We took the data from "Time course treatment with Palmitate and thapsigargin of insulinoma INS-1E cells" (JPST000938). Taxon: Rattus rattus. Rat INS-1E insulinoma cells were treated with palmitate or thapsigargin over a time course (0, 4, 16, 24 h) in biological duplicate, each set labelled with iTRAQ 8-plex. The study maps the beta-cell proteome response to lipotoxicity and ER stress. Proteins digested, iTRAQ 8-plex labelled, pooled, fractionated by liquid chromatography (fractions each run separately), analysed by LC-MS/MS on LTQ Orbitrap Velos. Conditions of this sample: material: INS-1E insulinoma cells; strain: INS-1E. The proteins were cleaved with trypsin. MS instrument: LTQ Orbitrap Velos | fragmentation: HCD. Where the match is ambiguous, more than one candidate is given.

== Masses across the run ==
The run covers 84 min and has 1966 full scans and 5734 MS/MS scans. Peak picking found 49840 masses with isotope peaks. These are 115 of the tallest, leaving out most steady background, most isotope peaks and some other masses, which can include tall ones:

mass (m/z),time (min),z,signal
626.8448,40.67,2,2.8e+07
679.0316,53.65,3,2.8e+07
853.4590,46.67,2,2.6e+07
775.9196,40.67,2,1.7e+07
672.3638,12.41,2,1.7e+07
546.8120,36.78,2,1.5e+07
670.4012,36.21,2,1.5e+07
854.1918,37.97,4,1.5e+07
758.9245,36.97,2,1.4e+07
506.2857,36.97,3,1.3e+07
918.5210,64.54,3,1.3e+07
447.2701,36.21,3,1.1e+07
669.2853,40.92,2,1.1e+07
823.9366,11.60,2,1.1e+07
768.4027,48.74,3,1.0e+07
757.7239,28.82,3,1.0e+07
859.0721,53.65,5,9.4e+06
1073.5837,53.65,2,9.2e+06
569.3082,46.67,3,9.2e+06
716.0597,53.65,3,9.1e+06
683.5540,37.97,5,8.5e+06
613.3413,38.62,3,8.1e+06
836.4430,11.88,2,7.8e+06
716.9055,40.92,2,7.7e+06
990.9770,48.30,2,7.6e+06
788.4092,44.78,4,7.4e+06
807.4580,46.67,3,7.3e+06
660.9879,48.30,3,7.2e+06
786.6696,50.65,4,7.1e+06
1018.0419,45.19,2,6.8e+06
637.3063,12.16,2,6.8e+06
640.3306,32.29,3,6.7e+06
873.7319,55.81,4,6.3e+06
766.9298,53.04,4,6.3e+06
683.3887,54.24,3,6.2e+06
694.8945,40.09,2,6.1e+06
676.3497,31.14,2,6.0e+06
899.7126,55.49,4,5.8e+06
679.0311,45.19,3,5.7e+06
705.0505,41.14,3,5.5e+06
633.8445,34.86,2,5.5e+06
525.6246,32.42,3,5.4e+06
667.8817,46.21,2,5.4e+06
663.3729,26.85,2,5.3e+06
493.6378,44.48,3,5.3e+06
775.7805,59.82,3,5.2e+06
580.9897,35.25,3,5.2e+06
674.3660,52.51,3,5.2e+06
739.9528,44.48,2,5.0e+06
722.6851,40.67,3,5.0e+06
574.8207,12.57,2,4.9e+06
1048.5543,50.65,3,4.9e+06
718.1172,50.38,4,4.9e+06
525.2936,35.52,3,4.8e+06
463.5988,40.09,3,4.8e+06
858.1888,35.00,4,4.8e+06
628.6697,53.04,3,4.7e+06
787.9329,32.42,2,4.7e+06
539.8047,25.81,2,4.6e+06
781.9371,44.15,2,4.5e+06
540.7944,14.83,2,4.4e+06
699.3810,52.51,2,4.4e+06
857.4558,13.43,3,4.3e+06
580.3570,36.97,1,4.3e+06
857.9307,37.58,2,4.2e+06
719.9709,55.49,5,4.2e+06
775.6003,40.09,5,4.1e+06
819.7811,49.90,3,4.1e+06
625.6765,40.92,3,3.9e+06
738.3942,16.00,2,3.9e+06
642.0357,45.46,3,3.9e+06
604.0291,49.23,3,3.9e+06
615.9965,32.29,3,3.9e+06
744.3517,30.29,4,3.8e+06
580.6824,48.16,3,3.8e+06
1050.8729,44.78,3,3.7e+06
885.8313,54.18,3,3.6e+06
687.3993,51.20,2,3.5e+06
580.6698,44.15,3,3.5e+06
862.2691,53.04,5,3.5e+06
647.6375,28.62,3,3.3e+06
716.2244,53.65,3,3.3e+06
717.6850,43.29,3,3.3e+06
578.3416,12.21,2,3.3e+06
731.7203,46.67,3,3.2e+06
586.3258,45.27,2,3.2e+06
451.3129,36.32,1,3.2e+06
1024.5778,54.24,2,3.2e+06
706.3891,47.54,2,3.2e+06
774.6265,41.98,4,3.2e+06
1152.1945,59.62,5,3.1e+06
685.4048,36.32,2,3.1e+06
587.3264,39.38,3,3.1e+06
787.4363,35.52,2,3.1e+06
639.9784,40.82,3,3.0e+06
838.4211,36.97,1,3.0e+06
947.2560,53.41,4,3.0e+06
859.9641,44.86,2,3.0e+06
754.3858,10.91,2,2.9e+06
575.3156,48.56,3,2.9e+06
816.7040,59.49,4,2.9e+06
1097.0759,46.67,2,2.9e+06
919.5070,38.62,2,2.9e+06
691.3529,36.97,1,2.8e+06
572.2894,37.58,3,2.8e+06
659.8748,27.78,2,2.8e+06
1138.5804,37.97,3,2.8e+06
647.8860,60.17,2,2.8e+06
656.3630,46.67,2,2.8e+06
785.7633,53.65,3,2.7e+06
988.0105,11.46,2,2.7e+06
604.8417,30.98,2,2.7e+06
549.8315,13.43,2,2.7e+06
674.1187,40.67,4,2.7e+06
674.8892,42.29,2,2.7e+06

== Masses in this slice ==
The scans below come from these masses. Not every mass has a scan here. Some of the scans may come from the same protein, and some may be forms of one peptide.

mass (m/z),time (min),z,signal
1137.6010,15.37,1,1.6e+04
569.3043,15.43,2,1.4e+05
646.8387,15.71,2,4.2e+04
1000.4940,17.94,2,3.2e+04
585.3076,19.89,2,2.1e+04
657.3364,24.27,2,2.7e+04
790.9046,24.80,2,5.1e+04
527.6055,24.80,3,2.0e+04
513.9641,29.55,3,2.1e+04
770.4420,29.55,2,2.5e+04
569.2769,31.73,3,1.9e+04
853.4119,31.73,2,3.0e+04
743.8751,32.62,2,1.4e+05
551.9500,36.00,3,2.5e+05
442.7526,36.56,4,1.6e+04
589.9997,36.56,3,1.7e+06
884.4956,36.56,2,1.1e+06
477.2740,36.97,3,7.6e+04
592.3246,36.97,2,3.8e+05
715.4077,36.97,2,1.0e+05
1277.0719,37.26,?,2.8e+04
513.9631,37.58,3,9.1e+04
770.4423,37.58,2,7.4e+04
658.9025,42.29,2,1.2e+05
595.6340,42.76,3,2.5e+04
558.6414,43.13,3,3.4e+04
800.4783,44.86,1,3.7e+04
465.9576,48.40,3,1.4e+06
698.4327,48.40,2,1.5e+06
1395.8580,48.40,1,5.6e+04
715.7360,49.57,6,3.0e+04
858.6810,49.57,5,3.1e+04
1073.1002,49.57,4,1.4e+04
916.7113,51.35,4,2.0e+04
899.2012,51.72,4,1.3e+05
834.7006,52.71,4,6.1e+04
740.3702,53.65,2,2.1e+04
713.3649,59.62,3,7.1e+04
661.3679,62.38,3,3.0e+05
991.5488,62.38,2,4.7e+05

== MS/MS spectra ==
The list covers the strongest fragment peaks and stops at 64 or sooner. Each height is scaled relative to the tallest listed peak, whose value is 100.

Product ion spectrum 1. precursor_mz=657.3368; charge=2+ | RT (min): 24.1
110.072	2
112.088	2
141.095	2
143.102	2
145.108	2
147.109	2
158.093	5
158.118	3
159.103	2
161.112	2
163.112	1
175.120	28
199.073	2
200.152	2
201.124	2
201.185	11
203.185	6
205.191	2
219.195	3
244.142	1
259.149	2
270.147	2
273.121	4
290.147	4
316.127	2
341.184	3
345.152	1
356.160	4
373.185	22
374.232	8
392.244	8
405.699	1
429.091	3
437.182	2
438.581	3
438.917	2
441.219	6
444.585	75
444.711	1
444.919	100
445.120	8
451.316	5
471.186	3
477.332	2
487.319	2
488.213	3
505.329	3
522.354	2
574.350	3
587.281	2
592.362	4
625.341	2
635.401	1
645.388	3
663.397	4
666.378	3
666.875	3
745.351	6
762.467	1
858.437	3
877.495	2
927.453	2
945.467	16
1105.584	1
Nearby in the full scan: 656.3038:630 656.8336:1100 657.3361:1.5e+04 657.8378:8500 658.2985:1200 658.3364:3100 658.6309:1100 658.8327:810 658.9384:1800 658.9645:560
Identified fragments: imm. R-17 (112.088), y1-17 (158.093), y1 (175.120), y2-17 (273.121), y2 (290.147), y3-64 (373.185), b1 (392.244), y3 (437.182), a2 (477.332), b2-18 (487.319), y4-64 (488.213), b2 (505.329), b3-18 (574.350), y5-64 (587.281), b3 (592.362), precursor-64^2 (625.341), a4 (635.401), b4-18 (645.388), b4 (663.397), y7-64 (745.351), b5 (762.467), y8-64 (858.437), b6 (877.495)
Sequence: (itraq8)-SLSAVDM(ox)DR, 99%
Source protein: FYVE, RhoGEF and PH domain containing 6 (Fgd6, A0A0G2K7L6, Rattus norvegicus)

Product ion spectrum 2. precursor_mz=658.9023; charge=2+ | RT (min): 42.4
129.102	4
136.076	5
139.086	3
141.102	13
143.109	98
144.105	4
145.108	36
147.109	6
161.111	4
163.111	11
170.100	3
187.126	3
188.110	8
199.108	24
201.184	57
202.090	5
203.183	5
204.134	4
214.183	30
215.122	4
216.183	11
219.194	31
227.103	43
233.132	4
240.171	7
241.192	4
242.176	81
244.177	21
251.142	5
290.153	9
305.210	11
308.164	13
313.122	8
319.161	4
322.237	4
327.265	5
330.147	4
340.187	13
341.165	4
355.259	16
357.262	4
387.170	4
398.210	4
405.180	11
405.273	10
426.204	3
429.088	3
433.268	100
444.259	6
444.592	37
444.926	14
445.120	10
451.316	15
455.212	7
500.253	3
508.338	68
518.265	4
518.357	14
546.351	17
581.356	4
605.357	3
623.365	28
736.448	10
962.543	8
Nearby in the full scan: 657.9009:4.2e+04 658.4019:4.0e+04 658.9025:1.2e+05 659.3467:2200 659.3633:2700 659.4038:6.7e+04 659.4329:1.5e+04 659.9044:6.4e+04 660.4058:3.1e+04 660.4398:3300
Identified fragments: none
Sequence: no peptide assigned

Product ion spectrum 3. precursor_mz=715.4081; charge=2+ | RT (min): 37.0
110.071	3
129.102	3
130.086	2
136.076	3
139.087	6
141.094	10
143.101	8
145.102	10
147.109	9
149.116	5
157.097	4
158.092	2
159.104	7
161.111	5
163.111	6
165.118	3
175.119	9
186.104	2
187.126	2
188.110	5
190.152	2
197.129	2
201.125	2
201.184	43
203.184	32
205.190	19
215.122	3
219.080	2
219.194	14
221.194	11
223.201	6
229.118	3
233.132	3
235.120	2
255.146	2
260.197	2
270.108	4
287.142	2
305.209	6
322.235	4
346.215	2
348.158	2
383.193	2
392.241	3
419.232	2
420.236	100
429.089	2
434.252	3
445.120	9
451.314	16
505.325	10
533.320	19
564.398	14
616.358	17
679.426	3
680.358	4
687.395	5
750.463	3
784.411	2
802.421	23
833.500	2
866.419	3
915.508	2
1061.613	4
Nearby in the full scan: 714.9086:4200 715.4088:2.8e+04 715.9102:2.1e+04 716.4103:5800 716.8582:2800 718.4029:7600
Identified fragments: intact tag (305.209), a1 (392.241), b1 (420.236), y1 (451.314), a2 (505.325), b2 (533.320), y2 (564.398), b3-64 (616.358), y3 (679.426), b3 (680.358), b4-64 (687.395), y4 (750.463), b5-64 (802.421), y5-64 (833.500), b5 (866.419), b6-64 (915.508)
Sequence: (itraq8)-DLM(ox)ADLK(itraq8), 99%
Source protein: Annexin A6 (Anxa6, P48037, Rattus norvegicus)

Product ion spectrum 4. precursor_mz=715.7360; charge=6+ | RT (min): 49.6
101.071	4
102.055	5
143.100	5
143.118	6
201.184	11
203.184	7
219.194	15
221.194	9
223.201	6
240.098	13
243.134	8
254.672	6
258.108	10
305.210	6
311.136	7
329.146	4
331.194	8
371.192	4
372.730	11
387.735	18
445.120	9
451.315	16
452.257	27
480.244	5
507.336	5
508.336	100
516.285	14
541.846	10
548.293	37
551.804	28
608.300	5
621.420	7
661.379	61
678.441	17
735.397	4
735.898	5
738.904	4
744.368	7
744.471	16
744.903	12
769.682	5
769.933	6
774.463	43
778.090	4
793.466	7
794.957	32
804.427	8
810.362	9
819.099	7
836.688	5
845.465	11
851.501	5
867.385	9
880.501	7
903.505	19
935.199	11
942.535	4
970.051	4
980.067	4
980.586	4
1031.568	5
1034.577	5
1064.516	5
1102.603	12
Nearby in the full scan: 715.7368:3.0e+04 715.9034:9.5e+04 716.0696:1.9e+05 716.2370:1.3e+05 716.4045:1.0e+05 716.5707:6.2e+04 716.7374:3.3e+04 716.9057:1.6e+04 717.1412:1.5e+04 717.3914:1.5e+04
Identified fragments: imm. Q (101.071), imm. E (102.055), int. EQ-18 (240.098), int. LE (243.134), y2^2 (254.672), int. EQ (258.108), intact tag (305.210), int. EQA-18 (311.136), int. EQA (329.146), int. LEQ (371.192), y1 (451.315), int. PPGVE (480.244), y2 (508.336), b3 (548.293), int. PPGVEQ (608.300), y3 (621.420), b4 (661.379), y4 (678.441), y12-17^2 (735.397), y12-17^2+i (735.898), b5 (774.463), int. PEEGK(itraq8) (845.465), b6 (903.505), b18^3 (935.199), b13^2 (980.067), b7 (1031.568), b8 (1102.603)
Sequence: (itraq8)-GADILEQALPVK(itraq8)DPEEGK(itraq8)PPGVEQSNGLGK(itraq8), 90%
Source protein: RNA polymerase II subunit A C-terminal domain phosphatase (Ctdp1, A0A0G2K0J7, Rattus norvegicus)

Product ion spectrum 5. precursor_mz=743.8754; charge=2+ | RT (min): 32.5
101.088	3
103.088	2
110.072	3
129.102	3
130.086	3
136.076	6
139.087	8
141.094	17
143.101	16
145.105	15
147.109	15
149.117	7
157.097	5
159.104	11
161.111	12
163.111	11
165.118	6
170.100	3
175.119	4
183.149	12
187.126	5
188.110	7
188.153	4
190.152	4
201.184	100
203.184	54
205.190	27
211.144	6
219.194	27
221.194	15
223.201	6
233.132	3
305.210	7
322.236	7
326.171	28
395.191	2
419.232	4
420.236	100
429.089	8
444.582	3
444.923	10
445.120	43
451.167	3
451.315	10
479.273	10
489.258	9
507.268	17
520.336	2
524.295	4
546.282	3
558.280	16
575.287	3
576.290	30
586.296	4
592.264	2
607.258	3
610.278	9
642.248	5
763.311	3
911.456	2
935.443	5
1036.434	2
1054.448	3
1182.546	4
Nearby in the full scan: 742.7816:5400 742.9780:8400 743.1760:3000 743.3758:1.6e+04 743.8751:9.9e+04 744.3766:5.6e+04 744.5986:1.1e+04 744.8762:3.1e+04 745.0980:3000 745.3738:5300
Identified fragments: none
Sequence: no reliable match

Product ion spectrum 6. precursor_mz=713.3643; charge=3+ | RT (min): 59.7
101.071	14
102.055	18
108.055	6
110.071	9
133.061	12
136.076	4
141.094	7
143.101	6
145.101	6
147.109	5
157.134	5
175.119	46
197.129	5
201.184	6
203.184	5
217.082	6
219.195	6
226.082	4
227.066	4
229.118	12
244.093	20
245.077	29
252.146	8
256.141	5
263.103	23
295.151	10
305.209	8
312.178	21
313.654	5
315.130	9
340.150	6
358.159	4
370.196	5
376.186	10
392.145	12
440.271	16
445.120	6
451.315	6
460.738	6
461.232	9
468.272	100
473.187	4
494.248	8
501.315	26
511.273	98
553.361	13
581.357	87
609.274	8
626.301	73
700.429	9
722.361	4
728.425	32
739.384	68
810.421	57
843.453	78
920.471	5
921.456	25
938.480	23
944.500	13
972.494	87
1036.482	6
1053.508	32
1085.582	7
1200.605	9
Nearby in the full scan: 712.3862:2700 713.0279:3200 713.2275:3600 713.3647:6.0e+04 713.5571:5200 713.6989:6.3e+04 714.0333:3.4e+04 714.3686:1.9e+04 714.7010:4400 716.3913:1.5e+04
Identified fragments: imm. Q (101.071), imm. E (102.055), imm. H (110.071), imm. Y (136.076), y1 (175.119), int. DE-28 (217.082), int. DE-18 (227.066), int. ID (229.118), int. DQ (244.093), int. DE (245.077), y4^2 (256.141), int. FD (263.103), y2-17 (295.151), intact tag (305.209), y2 (312.178), y5^2 (313.654), int. DQA (315.130), int. DEI-18 (340.150), int. DEI (358.159), y6^2 (370.196), int. LFD (376.186), int. FDE (392.145), y8-18^2 (460.738), y8-17^2 (461.232), b1 (468.272), int. DEID (473.187), y4-17 (494.248), y4 (511.273), a2 (553.361), b2 (581.357), y5-17 (609.274), y5 (626.301), a3 (700.429), y6-17 (722.361), b3 (728.425), y6 (739.384), y7 (810.421), b4 (843.453), y8-18 (920.471), y8-17 (921.456), y8 (938.480), a5 (944.500), b5 (972.494), y9-17 (1036.482), y9 (1053.508), b6 (1085.582), b7 (1200.605)
Sequence: (itraq8)-YLFDEIDQALDAQHR, 99%
Source protein: Structural maintenance of chromosomes protein 3 (Smc3, P97690, Rattus norvegicus)

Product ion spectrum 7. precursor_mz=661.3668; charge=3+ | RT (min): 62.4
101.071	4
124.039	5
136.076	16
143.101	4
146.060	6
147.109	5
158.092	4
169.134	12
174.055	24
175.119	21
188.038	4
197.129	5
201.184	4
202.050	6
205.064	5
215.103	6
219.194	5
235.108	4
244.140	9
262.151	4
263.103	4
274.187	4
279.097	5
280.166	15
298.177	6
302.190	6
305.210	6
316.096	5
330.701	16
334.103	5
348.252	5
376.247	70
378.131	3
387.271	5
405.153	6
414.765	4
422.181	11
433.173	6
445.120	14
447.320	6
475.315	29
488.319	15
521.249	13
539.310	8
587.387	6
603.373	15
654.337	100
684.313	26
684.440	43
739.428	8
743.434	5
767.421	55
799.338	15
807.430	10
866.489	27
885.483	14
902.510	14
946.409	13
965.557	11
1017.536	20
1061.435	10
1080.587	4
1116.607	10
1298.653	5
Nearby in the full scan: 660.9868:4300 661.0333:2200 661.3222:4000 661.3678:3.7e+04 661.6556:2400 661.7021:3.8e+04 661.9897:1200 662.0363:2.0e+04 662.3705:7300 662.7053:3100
Identified fragments: imm. Y (136.076), y1-17 (158.092), int. PV-28 (169.134), y1 (175.119), int. PV (197.129), int. VD (215.103), y2 (274.187), int. YD (279.097), int. PVT-18 (280.166), int. PVT (298.177), intact tag (305.210), int. DW(diox) (334.103), a1 (348.252), b1 (376.247), y3 (387.271), int. VDW(diox) (433.173), y4 (488.319), b2 (539.310), y5 (587.387), b3 (654.337), y6 (684.440), a4 (739.428), b4 (767.421), b5 (866.489), y7-17 (885.483), y7 (902.510), b6 (965.557), y8 (1017.536), b7 (1080.587), y9 (1116.607), b8 (1298.653)
Sequence: (itraq8)-AYDLVVDW(diox)PVTLVR, 90%
Source protein: NADH dehydrogenase [ubiquinone] 1 beta subcomplex subunit 10 (Ndufb10, A6HCX0, Rattus norvegicus)

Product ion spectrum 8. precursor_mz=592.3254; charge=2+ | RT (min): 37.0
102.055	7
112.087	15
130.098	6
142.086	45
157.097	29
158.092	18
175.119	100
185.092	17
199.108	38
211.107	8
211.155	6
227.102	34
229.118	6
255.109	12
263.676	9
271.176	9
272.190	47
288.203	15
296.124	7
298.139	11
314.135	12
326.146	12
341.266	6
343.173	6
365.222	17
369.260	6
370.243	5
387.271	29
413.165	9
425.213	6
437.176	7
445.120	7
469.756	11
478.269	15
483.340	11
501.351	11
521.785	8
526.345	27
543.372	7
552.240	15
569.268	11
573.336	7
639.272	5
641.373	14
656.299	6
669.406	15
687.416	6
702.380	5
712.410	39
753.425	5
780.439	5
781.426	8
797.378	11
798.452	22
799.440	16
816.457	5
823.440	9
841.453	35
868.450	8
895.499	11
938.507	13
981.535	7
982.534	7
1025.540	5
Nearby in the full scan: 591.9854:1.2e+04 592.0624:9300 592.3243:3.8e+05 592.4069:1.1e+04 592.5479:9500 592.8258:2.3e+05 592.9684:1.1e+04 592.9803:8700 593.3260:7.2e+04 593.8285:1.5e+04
Identified fragments: imm. E (102.055), imm. R-17 (112.087), b1 (142.086), int. SP-28 (157.097), y1-17 (158.092), y1 (175.119), int. SP (185.092), int. PE-28 (199.108), b2-18 (211.107), int. PE (227.102), b2 (229.118), y2-17 (271.176), y2 (288.203), int. SPE-18 (296.124), int. PEA (298.139), int. SPE (314.135), int. ADR (343.173), y6^2 (365.222), y3-18 (369.260), y3-17 (370.243), y3 (387.271), int. PEAD (413.165), y8-17^2 (469.756), y8^2 (478.269), y9^2 (521.785), y4-17 (526.345), y4 (543.372), int. PEADR (569.268), y5-17 (641.373), y6-17 (712.410), b7 (797.378), y7-17 (841.453), y8-17 (938.507), y9-17 (1025.540)
Sequence: (ac)-VSPEADRVLR, 95%
Source protein: p53 and DNA damage-regulated protein 1 (Pdrg1, Q642A0, Rattus norvegicus)

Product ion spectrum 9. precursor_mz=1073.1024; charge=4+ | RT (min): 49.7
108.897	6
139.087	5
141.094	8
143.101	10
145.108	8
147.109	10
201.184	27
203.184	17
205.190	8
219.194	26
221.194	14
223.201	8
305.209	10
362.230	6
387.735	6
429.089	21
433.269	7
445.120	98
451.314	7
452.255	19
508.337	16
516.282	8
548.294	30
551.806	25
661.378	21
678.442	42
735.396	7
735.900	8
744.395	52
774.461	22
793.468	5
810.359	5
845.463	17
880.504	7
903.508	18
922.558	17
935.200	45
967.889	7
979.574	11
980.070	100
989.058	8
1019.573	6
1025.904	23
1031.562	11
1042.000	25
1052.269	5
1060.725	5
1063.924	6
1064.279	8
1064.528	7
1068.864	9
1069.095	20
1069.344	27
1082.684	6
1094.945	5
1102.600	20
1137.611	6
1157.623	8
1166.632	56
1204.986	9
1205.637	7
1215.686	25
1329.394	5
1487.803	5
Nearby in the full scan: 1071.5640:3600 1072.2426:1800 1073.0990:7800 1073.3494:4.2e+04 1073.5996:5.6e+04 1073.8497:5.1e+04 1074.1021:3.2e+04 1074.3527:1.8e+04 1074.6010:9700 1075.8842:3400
The same neutral mass as scan 4, at another charge and at about the same time. Shared peaks include that scan's b6, b7, b8, b13^2, b18^3, y1, y2 and y4.
Identified fragments: intact tag (305.209), b1 (362.230), b2 (433.269), y1 (451.314), y2 (508.337), b3 (548.294), b4 (661.378), y4 (678.442), y12-17^2 (735.396), y12-17^2+i (735.900), b5 (774.461), int. PEEGK(itraq8) (845.463), b6 (903.508), b12^2 (922.558), b18^3 (935.200), y14-18^2 (979.574), b13^2 (980.070), b14-18^2 (1019.573), b7 (1031.562), b23^3 (1094.945), b8 (1102.600), b16^2 (1157.623), b25^3 (1166.632), b9 (1215.686)
Sequence: (itraq8)-GADILEQALPVK(itraq8)DPEEGK(itraq8)PPGVEQSNGLGK(itraq8), 99%
Source protein: RNA polymerase II subunit A C-terminal domain phosphatase (Ctdp1, A0A0G2K0J7, Rattus norvegicus)

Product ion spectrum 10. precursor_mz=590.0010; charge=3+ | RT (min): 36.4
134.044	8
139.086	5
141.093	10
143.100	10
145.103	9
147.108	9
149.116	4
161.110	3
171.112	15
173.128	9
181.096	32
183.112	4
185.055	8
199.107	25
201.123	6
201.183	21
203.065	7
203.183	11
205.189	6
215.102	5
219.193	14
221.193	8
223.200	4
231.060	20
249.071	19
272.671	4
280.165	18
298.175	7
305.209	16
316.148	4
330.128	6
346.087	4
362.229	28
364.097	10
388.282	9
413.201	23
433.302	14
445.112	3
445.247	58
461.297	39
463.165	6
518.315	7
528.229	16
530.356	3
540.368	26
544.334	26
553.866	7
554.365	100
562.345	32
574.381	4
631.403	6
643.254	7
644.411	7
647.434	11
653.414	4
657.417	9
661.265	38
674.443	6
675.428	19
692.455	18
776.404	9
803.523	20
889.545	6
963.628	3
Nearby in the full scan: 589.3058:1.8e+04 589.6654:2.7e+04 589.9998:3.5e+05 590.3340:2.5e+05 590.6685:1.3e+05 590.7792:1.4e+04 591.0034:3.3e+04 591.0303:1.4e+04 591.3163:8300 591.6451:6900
Identified fragments: y1 (134.044), int. PT-28 (171.112), int. VT-28 (173.128), int. PT-18 (181.096), int. VT-18 (183.112), int. PT (199.107), int. VT (201.123), int. VD (215.102), y2-18 (231.060), y2 (249.071), int. PTV-18 (280.165), int. PTV (298.175), intact tag (305.209), int. TVD (316.148), int. VDD (330.128), y3-18 (346.087), b1 (362.229), y3 (364.097), int. PTVD (413.201), a2 (433.302), b2 (461.297), y4 (463.165), int. PTVDD (528.229), int. K(itraq8)P (530.356), b3-18 (544.334), b5^2 (554.365), b3 (562.345), int. K(itraq8)PT (631.403), y6-18 (643.254), b7-18^2 (644.411), a4 (647.434), b7^2 (653.414), b4-18 (657.417), y6 (661.265), b4 (675.428)
Sequence: (itraq8)-GVTIK(itraq8)PTVDDD, 99%
Source protein: Eukaryotic translation initiation factor 2 subunit 3, X-linked (Eif2s3, P81795, Rattus norvegicus)

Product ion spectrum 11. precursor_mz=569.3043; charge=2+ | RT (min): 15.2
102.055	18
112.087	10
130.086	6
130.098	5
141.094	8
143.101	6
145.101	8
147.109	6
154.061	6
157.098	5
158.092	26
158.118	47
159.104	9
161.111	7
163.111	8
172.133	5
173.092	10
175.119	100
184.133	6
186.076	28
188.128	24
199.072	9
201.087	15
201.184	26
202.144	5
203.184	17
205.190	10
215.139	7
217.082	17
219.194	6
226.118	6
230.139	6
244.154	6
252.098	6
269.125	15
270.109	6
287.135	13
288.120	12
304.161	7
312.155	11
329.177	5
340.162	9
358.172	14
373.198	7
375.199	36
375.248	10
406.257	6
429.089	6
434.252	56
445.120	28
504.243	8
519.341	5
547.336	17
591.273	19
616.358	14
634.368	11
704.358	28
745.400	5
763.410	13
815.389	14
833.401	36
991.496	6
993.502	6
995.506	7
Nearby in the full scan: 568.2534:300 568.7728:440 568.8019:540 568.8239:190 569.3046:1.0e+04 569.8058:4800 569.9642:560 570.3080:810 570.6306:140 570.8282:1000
Identified fragments: imm. E (102.055), imm. R-17 (112.087), y1-17 (158.092), int. EA-28 (173.092), y1 (175.119), int. SE-18 (199.072), int. EA (201.087), int. SE (217.082), int. SEA-18 (270.109), y2-17 (287.135), int. SEA (288.120), y2 (304.161), y3-17 (358.172), y3 (375.199), a1 (406.257), b1 (434.252), y4 (504.243), a2 (519.341), b2 (547.336), y5 (591.273), b3-18 (616.358), b3 (634.368), y6 (704.358), b4-18 (745.400), b4 (763.410)
Sequence: (itraq8)-ELSEAER, 99%
Source protein: Elongation factor 1-gamma (Tut1, A0A8I6ADU1, Rattus norvegicus) (or a close relative)

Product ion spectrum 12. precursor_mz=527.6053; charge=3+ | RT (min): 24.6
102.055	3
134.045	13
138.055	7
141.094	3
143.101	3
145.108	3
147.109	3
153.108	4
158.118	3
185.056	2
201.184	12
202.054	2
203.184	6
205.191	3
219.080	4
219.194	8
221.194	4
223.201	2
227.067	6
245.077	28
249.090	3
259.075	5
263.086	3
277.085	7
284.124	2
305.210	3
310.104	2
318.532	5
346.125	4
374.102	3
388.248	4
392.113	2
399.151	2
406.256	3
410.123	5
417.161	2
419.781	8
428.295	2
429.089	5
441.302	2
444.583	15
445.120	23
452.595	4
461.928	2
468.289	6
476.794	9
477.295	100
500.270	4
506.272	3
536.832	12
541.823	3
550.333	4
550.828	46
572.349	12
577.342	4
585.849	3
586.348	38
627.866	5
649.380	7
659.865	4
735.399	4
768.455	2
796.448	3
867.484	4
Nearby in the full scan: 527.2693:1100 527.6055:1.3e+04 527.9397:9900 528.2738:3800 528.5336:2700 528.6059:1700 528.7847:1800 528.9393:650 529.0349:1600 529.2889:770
Identified fragments: imm. E (102.055), y1 (134.045), int. AM(ox) (219.080), y2-18 (245.077), int. M(ox)E-28 (249.090), int. M(ox)E-18 (259.075), y2 (263.086), int. M(ox)E (277.085), intact tag (305.210), y3-64 (346.125), y3-18 (392.113), b1 (406.256), y3 (410.123), y4-64 (417.161), b2^2 (419.781), b3-18^2 (468.289), b3^2 (477.295), precursor-64^3 (506.272), b4-18^2 (541.823), b4^2 (550.828), b5-18^2 (577.342), b5^2 (586.348), b6^2 (659.865)
Sequence: (itraq8)-TK(itraq8)DFAM(ox)ED, 99%
Source protein: Protein arginine N-methyltransferase 6 (Prmt6, A6HV52, Rattus norvegicus)

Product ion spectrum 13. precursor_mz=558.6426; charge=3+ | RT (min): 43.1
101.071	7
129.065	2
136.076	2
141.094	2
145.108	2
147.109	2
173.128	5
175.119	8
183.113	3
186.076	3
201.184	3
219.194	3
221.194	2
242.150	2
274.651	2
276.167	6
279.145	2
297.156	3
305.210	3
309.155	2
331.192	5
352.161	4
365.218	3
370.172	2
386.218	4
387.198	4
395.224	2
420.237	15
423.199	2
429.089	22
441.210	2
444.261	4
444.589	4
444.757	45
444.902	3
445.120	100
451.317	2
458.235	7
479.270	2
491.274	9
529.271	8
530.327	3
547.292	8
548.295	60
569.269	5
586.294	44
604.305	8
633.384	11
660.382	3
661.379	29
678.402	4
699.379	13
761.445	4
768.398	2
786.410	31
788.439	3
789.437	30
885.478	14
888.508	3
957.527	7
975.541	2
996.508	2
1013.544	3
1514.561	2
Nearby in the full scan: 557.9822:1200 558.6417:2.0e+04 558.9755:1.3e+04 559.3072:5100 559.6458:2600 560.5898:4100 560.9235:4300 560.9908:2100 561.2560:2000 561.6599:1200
Identified fragments: none
Sequence: no peptide assigned

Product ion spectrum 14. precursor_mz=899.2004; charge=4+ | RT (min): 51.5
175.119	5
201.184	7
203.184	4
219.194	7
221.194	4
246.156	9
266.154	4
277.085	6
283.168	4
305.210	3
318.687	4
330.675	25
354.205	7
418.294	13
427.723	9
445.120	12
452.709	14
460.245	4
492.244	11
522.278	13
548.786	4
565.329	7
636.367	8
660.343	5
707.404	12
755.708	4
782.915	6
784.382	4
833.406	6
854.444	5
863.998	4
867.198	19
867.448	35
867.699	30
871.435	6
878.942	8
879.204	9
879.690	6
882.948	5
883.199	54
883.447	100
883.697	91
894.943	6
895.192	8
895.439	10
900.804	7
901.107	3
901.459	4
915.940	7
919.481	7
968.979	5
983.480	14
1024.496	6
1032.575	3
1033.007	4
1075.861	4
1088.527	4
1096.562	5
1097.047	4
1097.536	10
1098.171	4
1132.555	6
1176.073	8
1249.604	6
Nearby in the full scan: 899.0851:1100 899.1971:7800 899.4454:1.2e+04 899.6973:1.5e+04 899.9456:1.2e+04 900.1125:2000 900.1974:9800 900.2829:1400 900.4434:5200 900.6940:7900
Identified fragments: y1 (175.119), y2 (246.156), y4^2 (266.154), intact tag (305.210), y5^2 (330.675), b1 (418.294), y7^2 (452.709), y10^3 (522.278), b2 (565.329), b3 (636.367), y5 (660.343), b4 (707.404), y10^2 (782.915), y17^3 (784.382), y18^3 (833.406), b5 (854.444), precursor-64^4 (883.199), precursor-64^4+i (883.447), precursor-64^4+2i (883.697), precursor-17^4 (894.943), precursor-17^4+i (895.192), precursor-17^4+2i (895.439), b6-64 (919.481), y13^2 (968.979), b6 (983.480), y14-17^2 (1024.496), b7-64 (1032.575), y14^2 (1033.007), y15-17^2 (1088.527), b7 (1096.562), y15^2 (1097.047), y15^2+i (1097.536), y16^2 (1132.555), y17^2 (1176.073), y18^2 (1249.604)
Sequence: (itraq8)-LM(ox)AAM(ox)EIFSAQQQEDIK(itraq8)DEDEREAR, 99%
Source protein: FAS-associated factor 1 (Faf1, A6JYZ8, Rattus norvegicus)

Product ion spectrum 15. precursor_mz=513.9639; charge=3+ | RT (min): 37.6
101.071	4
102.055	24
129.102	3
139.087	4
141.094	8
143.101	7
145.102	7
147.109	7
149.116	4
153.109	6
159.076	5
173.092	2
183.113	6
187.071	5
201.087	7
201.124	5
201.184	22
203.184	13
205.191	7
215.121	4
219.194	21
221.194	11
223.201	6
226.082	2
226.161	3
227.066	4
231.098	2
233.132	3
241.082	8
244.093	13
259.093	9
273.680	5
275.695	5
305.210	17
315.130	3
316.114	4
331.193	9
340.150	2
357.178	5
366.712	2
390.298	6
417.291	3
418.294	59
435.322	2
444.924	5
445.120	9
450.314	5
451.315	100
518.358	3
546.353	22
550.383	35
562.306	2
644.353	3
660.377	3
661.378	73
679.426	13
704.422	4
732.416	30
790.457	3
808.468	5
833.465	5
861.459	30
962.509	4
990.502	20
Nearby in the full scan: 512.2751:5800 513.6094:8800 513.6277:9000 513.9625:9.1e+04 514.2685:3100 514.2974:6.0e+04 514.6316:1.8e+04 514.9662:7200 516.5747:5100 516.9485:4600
Identified fragments: imm. Q (101.071), imm. E (102.055), int. DA-28 (159.076), int. AE-28 (173.092), int. DA (187.071), int. AE (201.087), y1^2 (226.161), int. EE-28 (231.098), int. EE-18 (241.082), int. QD (244.093), int. EE (259.093), y2^2 (275.695), intact tag (305.210), int. QDA (315.130), int. DAE (316.114), a1 (390.298), b1 (418.294), y1 (451.315), a2 (518.358), b2 (546.353), y2 (550.383), b3-17 (644.353), b3 (661.378), y3 (679.426), a4 (704.422), b4 (732.416), y4-18 (790.457), y4 (808.468), a5 (833.465), b5 (861.459), a6 (962.509), b6 (990.502)
Sequence: (itraq8)-LQDAEEVK(itraq8), 99%
Source protein: Kinesin heavy chain isoform 5C (Kif5c, P56536, Rattus norvegicus)

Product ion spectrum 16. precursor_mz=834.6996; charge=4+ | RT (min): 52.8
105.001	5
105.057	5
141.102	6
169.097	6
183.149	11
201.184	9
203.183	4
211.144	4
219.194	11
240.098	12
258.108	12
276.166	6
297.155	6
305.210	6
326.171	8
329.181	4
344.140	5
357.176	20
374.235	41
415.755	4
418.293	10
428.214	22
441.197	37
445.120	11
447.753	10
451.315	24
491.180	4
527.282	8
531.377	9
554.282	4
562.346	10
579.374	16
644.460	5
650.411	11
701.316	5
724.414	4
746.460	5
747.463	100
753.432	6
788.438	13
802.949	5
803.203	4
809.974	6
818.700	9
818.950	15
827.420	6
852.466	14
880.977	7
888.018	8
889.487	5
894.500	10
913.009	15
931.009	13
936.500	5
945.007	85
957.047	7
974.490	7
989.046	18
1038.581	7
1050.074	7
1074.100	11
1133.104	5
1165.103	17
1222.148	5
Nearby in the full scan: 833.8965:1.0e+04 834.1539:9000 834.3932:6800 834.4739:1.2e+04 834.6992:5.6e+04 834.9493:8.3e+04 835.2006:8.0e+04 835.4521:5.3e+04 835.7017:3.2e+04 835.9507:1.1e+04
Identified fragments: int. PA-28 (141.102), int. PA (169.097), int. PI-28 (183.149), int. PI (211.144), int. EQ-18 (240.098), int. EQ (258.108), int. PAQ (297.155), intact tag (305.210), int. PID (326.171), int. IDD (344.140), y4^2 (374.235), y5-64^2 (415.755), b1 (418.293), int. LEQG (428.214), int. PIDD (441.197), y5^2 (447.753), y1 (451.315), int. DDLM(ox) (491.180), b2 (531.377), int. PIDDL (554.282), y2-17 (562.346), y2 (579.374), b3 (644.460), y3 (650.411), int. PIDDLM(ox) (701.316), y4 (747.463), b10^2 (788.438), precursor-64^4 (818.700), precursor-64^4+i (818.950), b11^2 (852.466), b12^2 (880.977), y5 (894.500), b13-17^2 (936.500), b13^2 (945.007), b15^2 (1050.074), b17^2 (1165.103)
Sequence: (itraq8)-LLIEM(ox)EQRLEQGQPIDDLM(ox)PAQK(itraq8), 99%
Source protein: Creatine kinase B-type (Ckb, P07335, Rattus norvegicus)

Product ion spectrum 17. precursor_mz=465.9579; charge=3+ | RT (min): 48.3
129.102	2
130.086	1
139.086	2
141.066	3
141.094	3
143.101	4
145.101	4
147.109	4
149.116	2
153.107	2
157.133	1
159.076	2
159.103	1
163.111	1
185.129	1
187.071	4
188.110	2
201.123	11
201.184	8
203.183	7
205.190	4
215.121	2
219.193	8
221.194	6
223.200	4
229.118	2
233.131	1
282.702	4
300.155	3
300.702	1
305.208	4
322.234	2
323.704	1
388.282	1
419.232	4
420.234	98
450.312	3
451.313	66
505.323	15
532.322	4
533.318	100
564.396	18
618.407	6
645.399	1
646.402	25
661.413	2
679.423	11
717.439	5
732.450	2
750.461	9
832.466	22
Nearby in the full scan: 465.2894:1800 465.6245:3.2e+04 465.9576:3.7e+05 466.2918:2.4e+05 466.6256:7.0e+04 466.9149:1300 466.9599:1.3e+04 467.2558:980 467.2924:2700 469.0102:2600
Identified fragments: int. IA-28 (157.133), int. AD-28 (159.076), int. IA (185.129), int. AD (187.071), int. DL-28 (201.123), int. DL (229.118), y2^2 (282.702), int. IAD (300.155), intact tag (305.208), b1 (420.234), y1 (451.313), a2 (505.323), b2 (533.318), y2 (564.396), a3 (618.407), b3 (646.402), y3-18 (661.413), y3 (679.423), b4 (717.439), y4-18 (732.450), y4 (750.461), b5 (832.466)
Sequence: (itraq8)-DLIADLK(itraq8), 99%
Source protein: Annexin A6 (Anxa6, P48037, Rattus norvegicus)

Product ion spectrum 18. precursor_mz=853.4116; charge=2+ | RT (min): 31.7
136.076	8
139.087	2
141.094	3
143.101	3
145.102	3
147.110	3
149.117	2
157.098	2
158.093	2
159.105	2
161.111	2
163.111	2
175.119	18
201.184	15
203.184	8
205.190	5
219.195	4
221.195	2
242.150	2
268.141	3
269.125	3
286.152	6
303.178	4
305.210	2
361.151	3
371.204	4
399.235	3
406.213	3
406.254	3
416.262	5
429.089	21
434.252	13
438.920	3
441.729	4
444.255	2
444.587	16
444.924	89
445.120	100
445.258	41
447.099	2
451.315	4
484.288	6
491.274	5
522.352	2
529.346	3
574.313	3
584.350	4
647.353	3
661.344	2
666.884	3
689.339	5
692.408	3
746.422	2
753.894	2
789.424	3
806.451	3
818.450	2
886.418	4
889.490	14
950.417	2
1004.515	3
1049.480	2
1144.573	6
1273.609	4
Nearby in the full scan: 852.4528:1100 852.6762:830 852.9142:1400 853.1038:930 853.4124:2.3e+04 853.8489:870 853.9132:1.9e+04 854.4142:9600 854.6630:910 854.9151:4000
Identified fragments: imm. Y (136.076), y1-17 (158.093), y1 (175.119), y2-17 (286.152), y2 (303.178), intact tag (305.210), y3-17 (399.235), y3 (416.262), b1 (434.252), b2 (491.274), y4 (529.346), b3-64 (574.313), b4-64 (689.339), y5 (692.408), y6-17 (789.424), y6 (806.451), y7-64 (889.490), b6-64 (950.417), y8-64 (1004.515)
Sequence: (itraq8)-EGM(ox)DM(ox)NYIIQR, 99%
Source protein: SAP30 binding protein (Sap30bp, F7FPJ9, Rattus norvegicus)

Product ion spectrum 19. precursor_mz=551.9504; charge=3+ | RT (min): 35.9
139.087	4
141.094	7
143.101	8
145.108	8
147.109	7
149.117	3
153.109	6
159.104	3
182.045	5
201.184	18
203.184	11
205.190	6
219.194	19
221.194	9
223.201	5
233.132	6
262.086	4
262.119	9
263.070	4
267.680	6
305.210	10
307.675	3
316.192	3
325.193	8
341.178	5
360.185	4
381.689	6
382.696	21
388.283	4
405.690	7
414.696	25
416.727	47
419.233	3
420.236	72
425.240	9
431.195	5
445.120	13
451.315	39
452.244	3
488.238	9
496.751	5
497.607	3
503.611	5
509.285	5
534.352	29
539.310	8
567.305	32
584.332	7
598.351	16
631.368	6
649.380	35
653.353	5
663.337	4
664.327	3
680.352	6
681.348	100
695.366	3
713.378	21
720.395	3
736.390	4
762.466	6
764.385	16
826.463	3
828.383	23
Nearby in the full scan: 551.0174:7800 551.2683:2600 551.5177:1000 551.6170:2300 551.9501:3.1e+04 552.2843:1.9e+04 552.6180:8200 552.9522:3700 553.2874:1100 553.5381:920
Identified fragments: int. NM(ox) (262.086), int. FN (262.119), int. DM(ox) (263.070), intact tag (305.210), b1 (420.236), y1 (451.315), y2-64 (534.352), a2 (539.310), b2 (567.305), y2 (598.351), y3-64 (649.380), a3 (653.353), b3-18 (663.337), b3-17 (664.327), b3 (681.348), y3-18 (695.366), y3 (713.378), y4-64 (762.466), b4-64 (764.385), y4 (826.463), b4 (828.383)
Sequence: (itraq8)-DFNM(ox)IDM(ox)K(itraq8), 99%
Source protein: DNA-directed RNA polymerase I subunit RPA1 (Polr1a, O54889, Rattus norvegicus)

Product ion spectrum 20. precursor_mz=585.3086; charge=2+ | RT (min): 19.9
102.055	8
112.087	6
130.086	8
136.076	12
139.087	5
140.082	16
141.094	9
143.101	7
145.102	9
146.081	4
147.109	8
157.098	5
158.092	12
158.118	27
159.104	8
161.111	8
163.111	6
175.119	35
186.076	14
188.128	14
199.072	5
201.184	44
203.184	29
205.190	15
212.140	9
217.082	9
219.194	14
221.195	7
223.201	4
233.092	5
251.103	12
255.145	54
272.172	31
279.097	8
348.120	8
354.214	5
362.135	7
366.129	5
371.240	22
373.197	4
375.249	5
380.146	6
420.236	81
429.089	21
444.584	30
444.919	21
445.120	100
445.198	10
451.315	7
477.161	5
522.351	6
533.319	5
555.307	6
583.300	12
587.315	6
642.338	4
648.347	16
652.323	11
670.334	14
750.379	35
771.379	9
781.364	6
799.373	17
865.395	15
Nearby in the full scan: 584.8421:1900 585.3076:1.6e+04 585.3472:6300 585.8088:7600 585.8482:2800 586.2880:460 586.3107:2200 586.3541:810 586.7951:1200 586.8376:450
Identified fragments: imm. E (102.055), imm. R-17 (112.087), imm. Y (136.076), y1-17 (158.092), y1 (175.119), y2-17 (255.145), y2 (272.172), y3-17 (354.214), int. YSE-18 (362.135), y3 (371.240), int. YSE (380.146), b1 (420.236), a2 (555.307), b2 (583.300), y5 (587.315), a3 (642.338), b3-18 (652.323), b3 (670.334), y6 (750.379), a4 (771.379), b4-18 (781.364), b4 (799.373)
Sequence: (itraq8)-DYSEVPR, 99%
Source protein: MARVEL domain containing 2 (Marveld2, A0ABK0LD49, Rattus norvegicus)

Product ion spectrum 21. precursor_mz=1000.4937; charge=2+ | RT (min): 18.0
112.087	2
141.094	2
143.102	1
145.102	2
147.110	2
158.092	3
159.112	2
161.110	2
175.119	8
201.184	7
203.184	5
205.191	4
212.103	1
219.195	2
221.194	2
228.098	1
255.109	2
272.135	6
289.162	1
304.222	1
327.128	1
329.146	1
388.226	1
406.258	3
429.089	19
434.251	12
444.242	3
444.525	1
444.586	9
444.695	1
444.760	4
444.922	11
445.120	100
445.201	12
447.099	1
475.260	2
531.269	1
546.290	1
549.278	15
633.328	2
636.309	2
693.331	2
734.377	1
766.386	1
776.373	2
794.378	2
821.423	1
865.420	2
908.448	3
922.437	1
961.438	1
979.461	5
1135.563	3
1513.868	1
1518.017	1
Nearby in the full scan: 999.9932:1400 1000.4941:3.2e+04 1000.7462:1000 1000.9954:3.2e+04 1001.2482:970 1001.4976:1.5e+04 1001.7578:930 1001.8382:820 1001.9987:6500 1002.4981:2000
Identified fragments: imm. R-17 (112.087), y1-17 (158.092), y1 (175.119), y2-17 (272.135), y2 (289.162), y3 (388.226), a1 (406.258), b1 (434.251), y4 (475.260), b2-18 (531.269), y5 (546.290), b2 (549.278), y6 (633.328), b3 (636.309), b4 (693.331), y7 (734.377), a5 (766.386), b5-18 (776.373), b5 (794.378), b6 (865.420), y9 (908.448), b7 (922.437), b8-18 (961.438), b8 (979.461), y12 (1135.563)
Sequence: (itraq8)-EDSGTAGGISSTSASVNR, 99%
Source protein: E3 ubiquitin-protein ligase UBR4 (Ubr4, Q2TL32, Rattus norvegicus)

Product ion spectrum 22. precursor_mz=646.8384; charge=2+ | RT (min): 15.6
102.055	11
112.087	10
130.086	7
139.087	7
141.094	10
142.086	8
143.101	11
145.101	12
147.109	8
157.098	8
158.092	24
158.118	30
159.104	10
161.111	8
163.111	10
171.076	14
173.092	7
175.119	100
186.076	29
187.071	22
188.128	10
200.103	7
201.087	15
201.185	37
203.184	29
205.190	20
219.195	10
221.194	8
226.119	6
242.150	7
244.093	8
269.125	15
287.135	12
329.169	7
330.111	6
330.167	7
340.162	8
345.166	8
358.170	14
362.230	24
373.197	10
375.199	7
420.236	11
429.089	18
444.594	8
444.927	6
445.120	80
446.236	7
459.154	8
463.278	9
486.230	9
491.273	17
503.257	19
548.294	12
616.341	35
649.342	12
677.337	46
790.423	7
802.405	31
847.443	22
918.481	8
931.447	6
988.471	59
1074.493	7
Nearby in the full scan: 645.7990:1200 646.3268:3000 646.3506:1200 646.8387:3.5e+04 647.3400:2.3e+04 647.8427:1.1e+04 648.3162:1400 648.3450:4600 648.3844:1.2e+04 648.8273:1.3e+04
Identified fragments: imm. E (102.055), imm. R-17 (112.087), y1-17 (158.092), y1 (175.119), int. GAA (200.103), int. LGA (242.150), y2-17 (287.135), y3-17 (358.170), b1 (362.230), y7^2 (373.197), y3 (375.199), y4 (446.236), a2 (463.278), y5-17 (486.230), b2 (491.273), y5 (503.257), b3 (548.294), y6 (616.341), a4 (649.342), b4 (677.337), b5 (790.423), y8 (802.405), b6 (847.443), b7 (918.481), y9 (931.447)
Sequence: (itraq8)-GEGQ(deam)LGAAER, 99%
Source protein: Elongation factor 2 (Eef2, P05197, Rattus norvegicus)

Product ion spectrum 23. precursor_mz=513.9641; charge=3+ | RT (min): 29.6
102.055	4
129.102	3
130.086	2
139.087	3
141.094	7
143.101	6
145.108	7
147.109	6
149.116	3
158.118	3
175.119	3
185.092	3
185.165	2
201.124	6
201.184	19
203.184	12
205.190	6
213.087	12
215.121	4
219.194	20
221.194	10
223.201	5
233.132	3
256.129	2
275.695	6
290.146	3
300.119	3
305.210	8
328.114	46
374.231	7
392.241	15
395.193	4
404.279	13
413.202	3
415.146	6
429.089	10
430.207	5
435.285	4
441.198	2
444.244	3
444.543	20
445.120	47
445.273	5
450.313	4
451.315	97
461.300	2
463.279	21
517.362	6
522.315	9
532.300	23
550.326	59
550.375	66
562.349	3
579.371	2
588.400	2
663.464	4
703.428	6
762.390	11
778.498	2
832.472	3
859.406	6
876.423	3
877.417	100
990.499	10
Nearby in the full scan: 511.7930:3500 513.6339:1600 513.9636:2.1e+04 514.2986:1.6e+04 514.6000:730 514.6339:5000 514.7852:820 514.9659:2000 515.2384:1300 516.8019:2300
Identified fragments: int. SP (185.092), int. PD (213.087), int. ASP (256.129), y2^2 (275.695), int. SPD (300.119), intact tag (305.210), int. PDD (328.114), b1 (392.241), int. SPDD (415.146), a2 (435.285), int. PDDI (441.198), b2-18 (445.273), y1 (451.315), b2 (463.279), a3 (522.315), b3-18 (532.300), y3 (663.464), b5 (762.390), y4 (778.498), b6-18 (859.406), b6 (877.417), b7 (990.499)
Sequence: (itraq8)-SASPDDIVK(itraq8), 99%
Source protein: HBS1-like translational GTPase (Hbs1l, A0A8I6GEM5, Rattus norvegicus)

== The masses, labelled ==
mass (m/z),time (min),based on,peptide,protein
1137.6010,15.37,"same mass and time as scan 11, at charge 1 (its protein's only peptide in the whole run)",(itraq8)-ELSEAER,Tut1 (or a close relative) (rests on one peptide)
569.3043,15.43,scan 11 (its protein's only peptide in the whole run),(itraq8)-ELSEAER,Tut1 (or a close relative) (rests on one peptide)
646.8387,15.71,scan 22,(itraq8)-GEGQ(deam)LGAAER,Eef2
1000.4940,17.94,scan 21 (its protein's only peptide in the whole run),(itraq8)-EDSGTAGGISSTSASVNR,Ubr4 (rests on one peptide)
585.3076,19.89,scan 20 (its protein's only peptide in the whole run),(itraq8)-DYSEVPR,Marveld2 (rests on one peptide)
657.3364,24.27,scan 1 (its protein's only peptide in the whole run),(itraq8)-SLSAVDM(ox)DR,Fgd6 (rests on one peptide)
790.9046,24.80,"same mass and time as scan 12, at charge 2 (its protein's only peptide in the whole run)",(itraq8)-TK(itraq8)DFAM(ox)ED,Prmt6 (rests on one peptide)
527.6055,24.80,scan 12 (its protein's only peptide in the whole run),(itraq8)-TK(itraq8)DFAM(ox)ED,Prmt6 (rests on one peptide)
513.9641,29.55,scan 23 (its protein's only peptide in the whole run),(itraq8)-SASPDDIVK(itraq8),Hbs1l (rests on one peptide)
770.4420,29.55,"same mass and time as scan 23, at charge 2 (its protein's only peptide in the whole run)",(itraq8)-SASPDDIVK(itraq8),Hbs1l (rests on one peptide)
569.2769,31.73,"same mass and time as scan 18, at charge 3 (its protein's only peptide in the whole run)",(itraq8)-EGM(ox)DM(ox)NYIIQR,Sap30bp (rests on one peptide)
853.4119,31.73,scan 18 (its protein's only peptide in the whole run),(itraq8)-EGM(ox)DM(ox)NYIIQR,Sap30bp (rests on one peptide)
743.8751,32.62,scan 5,unlabelled,-
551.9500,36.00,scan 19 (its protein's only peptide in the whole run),(itraq8)-DFNM(ox)IDM(ox)K(itraq8),Polr1a (rests on one peptide)
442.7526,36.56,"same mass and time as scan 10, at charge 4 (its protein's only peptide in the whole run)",(itraq8)-GVTIK(itraq8)PTVDDD,Eif2s3 (rests on one peptide)
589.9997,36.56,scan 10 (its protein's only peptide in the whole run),(itraq8)-GVTIK(itraq8)PTVDDD,Eif2s3 (rests on one peptide)
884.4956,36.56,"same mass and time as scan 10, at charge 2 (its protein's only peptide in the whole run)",(itraq8)-GVTIK(itraq8)PTVDDD,Eif2s3 (rests on one peptide)
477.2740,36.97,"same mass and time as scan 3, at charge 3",(itraq8)-DLM(ox)ADLK(itraq8),Anxa6
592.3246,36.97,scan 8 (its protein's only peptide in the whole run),(ac)-VSPEADRVLR,Pdrg1 (rests on one peptide)
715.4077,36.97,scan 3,(itraq8)-DLM(ox)ADLK(itraq8),Anxa6
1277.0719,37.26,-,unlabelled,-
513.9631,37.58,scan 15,(itraq8)-LQDAEEVK(itraq8),Kif5c
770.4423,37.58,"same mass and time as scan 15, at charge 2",(itraq8)-LQDAEEVK(itraq8),Kif5c
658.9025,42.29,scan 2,unlabelled,-
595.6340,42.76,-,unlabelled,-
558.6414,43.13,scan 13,unlabelled,-
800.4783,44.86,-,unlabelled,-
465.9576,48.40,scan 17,(itraq8)-DLIADLK(itraq8),Anxa6
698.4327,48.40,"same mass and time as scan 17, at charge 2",(itraq8)-DLIADLK(itraq8),Anxa6
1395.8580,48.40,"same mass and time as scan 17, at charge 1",(itraq8)-DLIADLK(itraq8),Anxa6
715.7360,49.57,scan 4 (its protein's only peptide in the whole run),(itraq8)-GADILEQALPVK(itraq8)DPEEGK(itraq8)PPGVEQSNGLGK(itraq8),Ctdp1 (rests on one peptide)
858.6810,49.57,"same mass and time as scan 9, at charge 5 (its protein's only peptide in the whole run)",(itraq8)-GADILEQALPVK(itraq8)DPEEGK(itraq8)PPGVEQSNGLGK(itraq8),Ctdp1 (rests on one peptide)
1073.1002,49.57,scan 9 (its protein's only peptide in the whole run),(itraq8)-GADILEQALPVK(itraq8)DPEEGK(itraq8)PPGVEQSNGLGK(itraq8),Ctdp1 (rests on one peptide)
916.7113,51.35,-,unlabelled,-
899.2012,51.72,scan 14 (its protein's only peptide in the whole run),(itraq8)-LM(ox)AAM(ox)EIFSAQQQEDIK(itraq8)DEDEREAR,Faf1 (rests on one peptide)
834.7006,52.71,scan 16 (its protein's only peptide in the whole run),(itraq8)-LLIEM(ox)EQRLEQGQPIDDLM(ox)PAQK(itraq8),Ckb (rests on one peptide)
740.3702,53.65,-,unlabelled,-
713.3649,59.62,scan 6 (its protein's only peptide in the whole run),(itraq8)-YLFDEIDQALDAQHR,Smc3 (rests on one peptide)
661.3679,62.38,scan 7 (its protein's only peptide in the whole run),(itraq8)-AYDLVVDW(diox)PVTLVR,Ndufb10 (rests on one peptide)
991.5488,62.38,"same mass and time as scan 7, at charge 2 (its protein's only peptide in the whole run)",(itraq8)-AYDLVVDW(diox)PVTLVR,Ndufb10 (rests on one peptide)

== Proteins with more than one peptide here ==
- Scans 3 and 17: 2 peptides of Annexin A6 (Anxa6, P48037, Rattus norvegicus). These scans cover residues 69-75 and 412-418 of its 673 residues.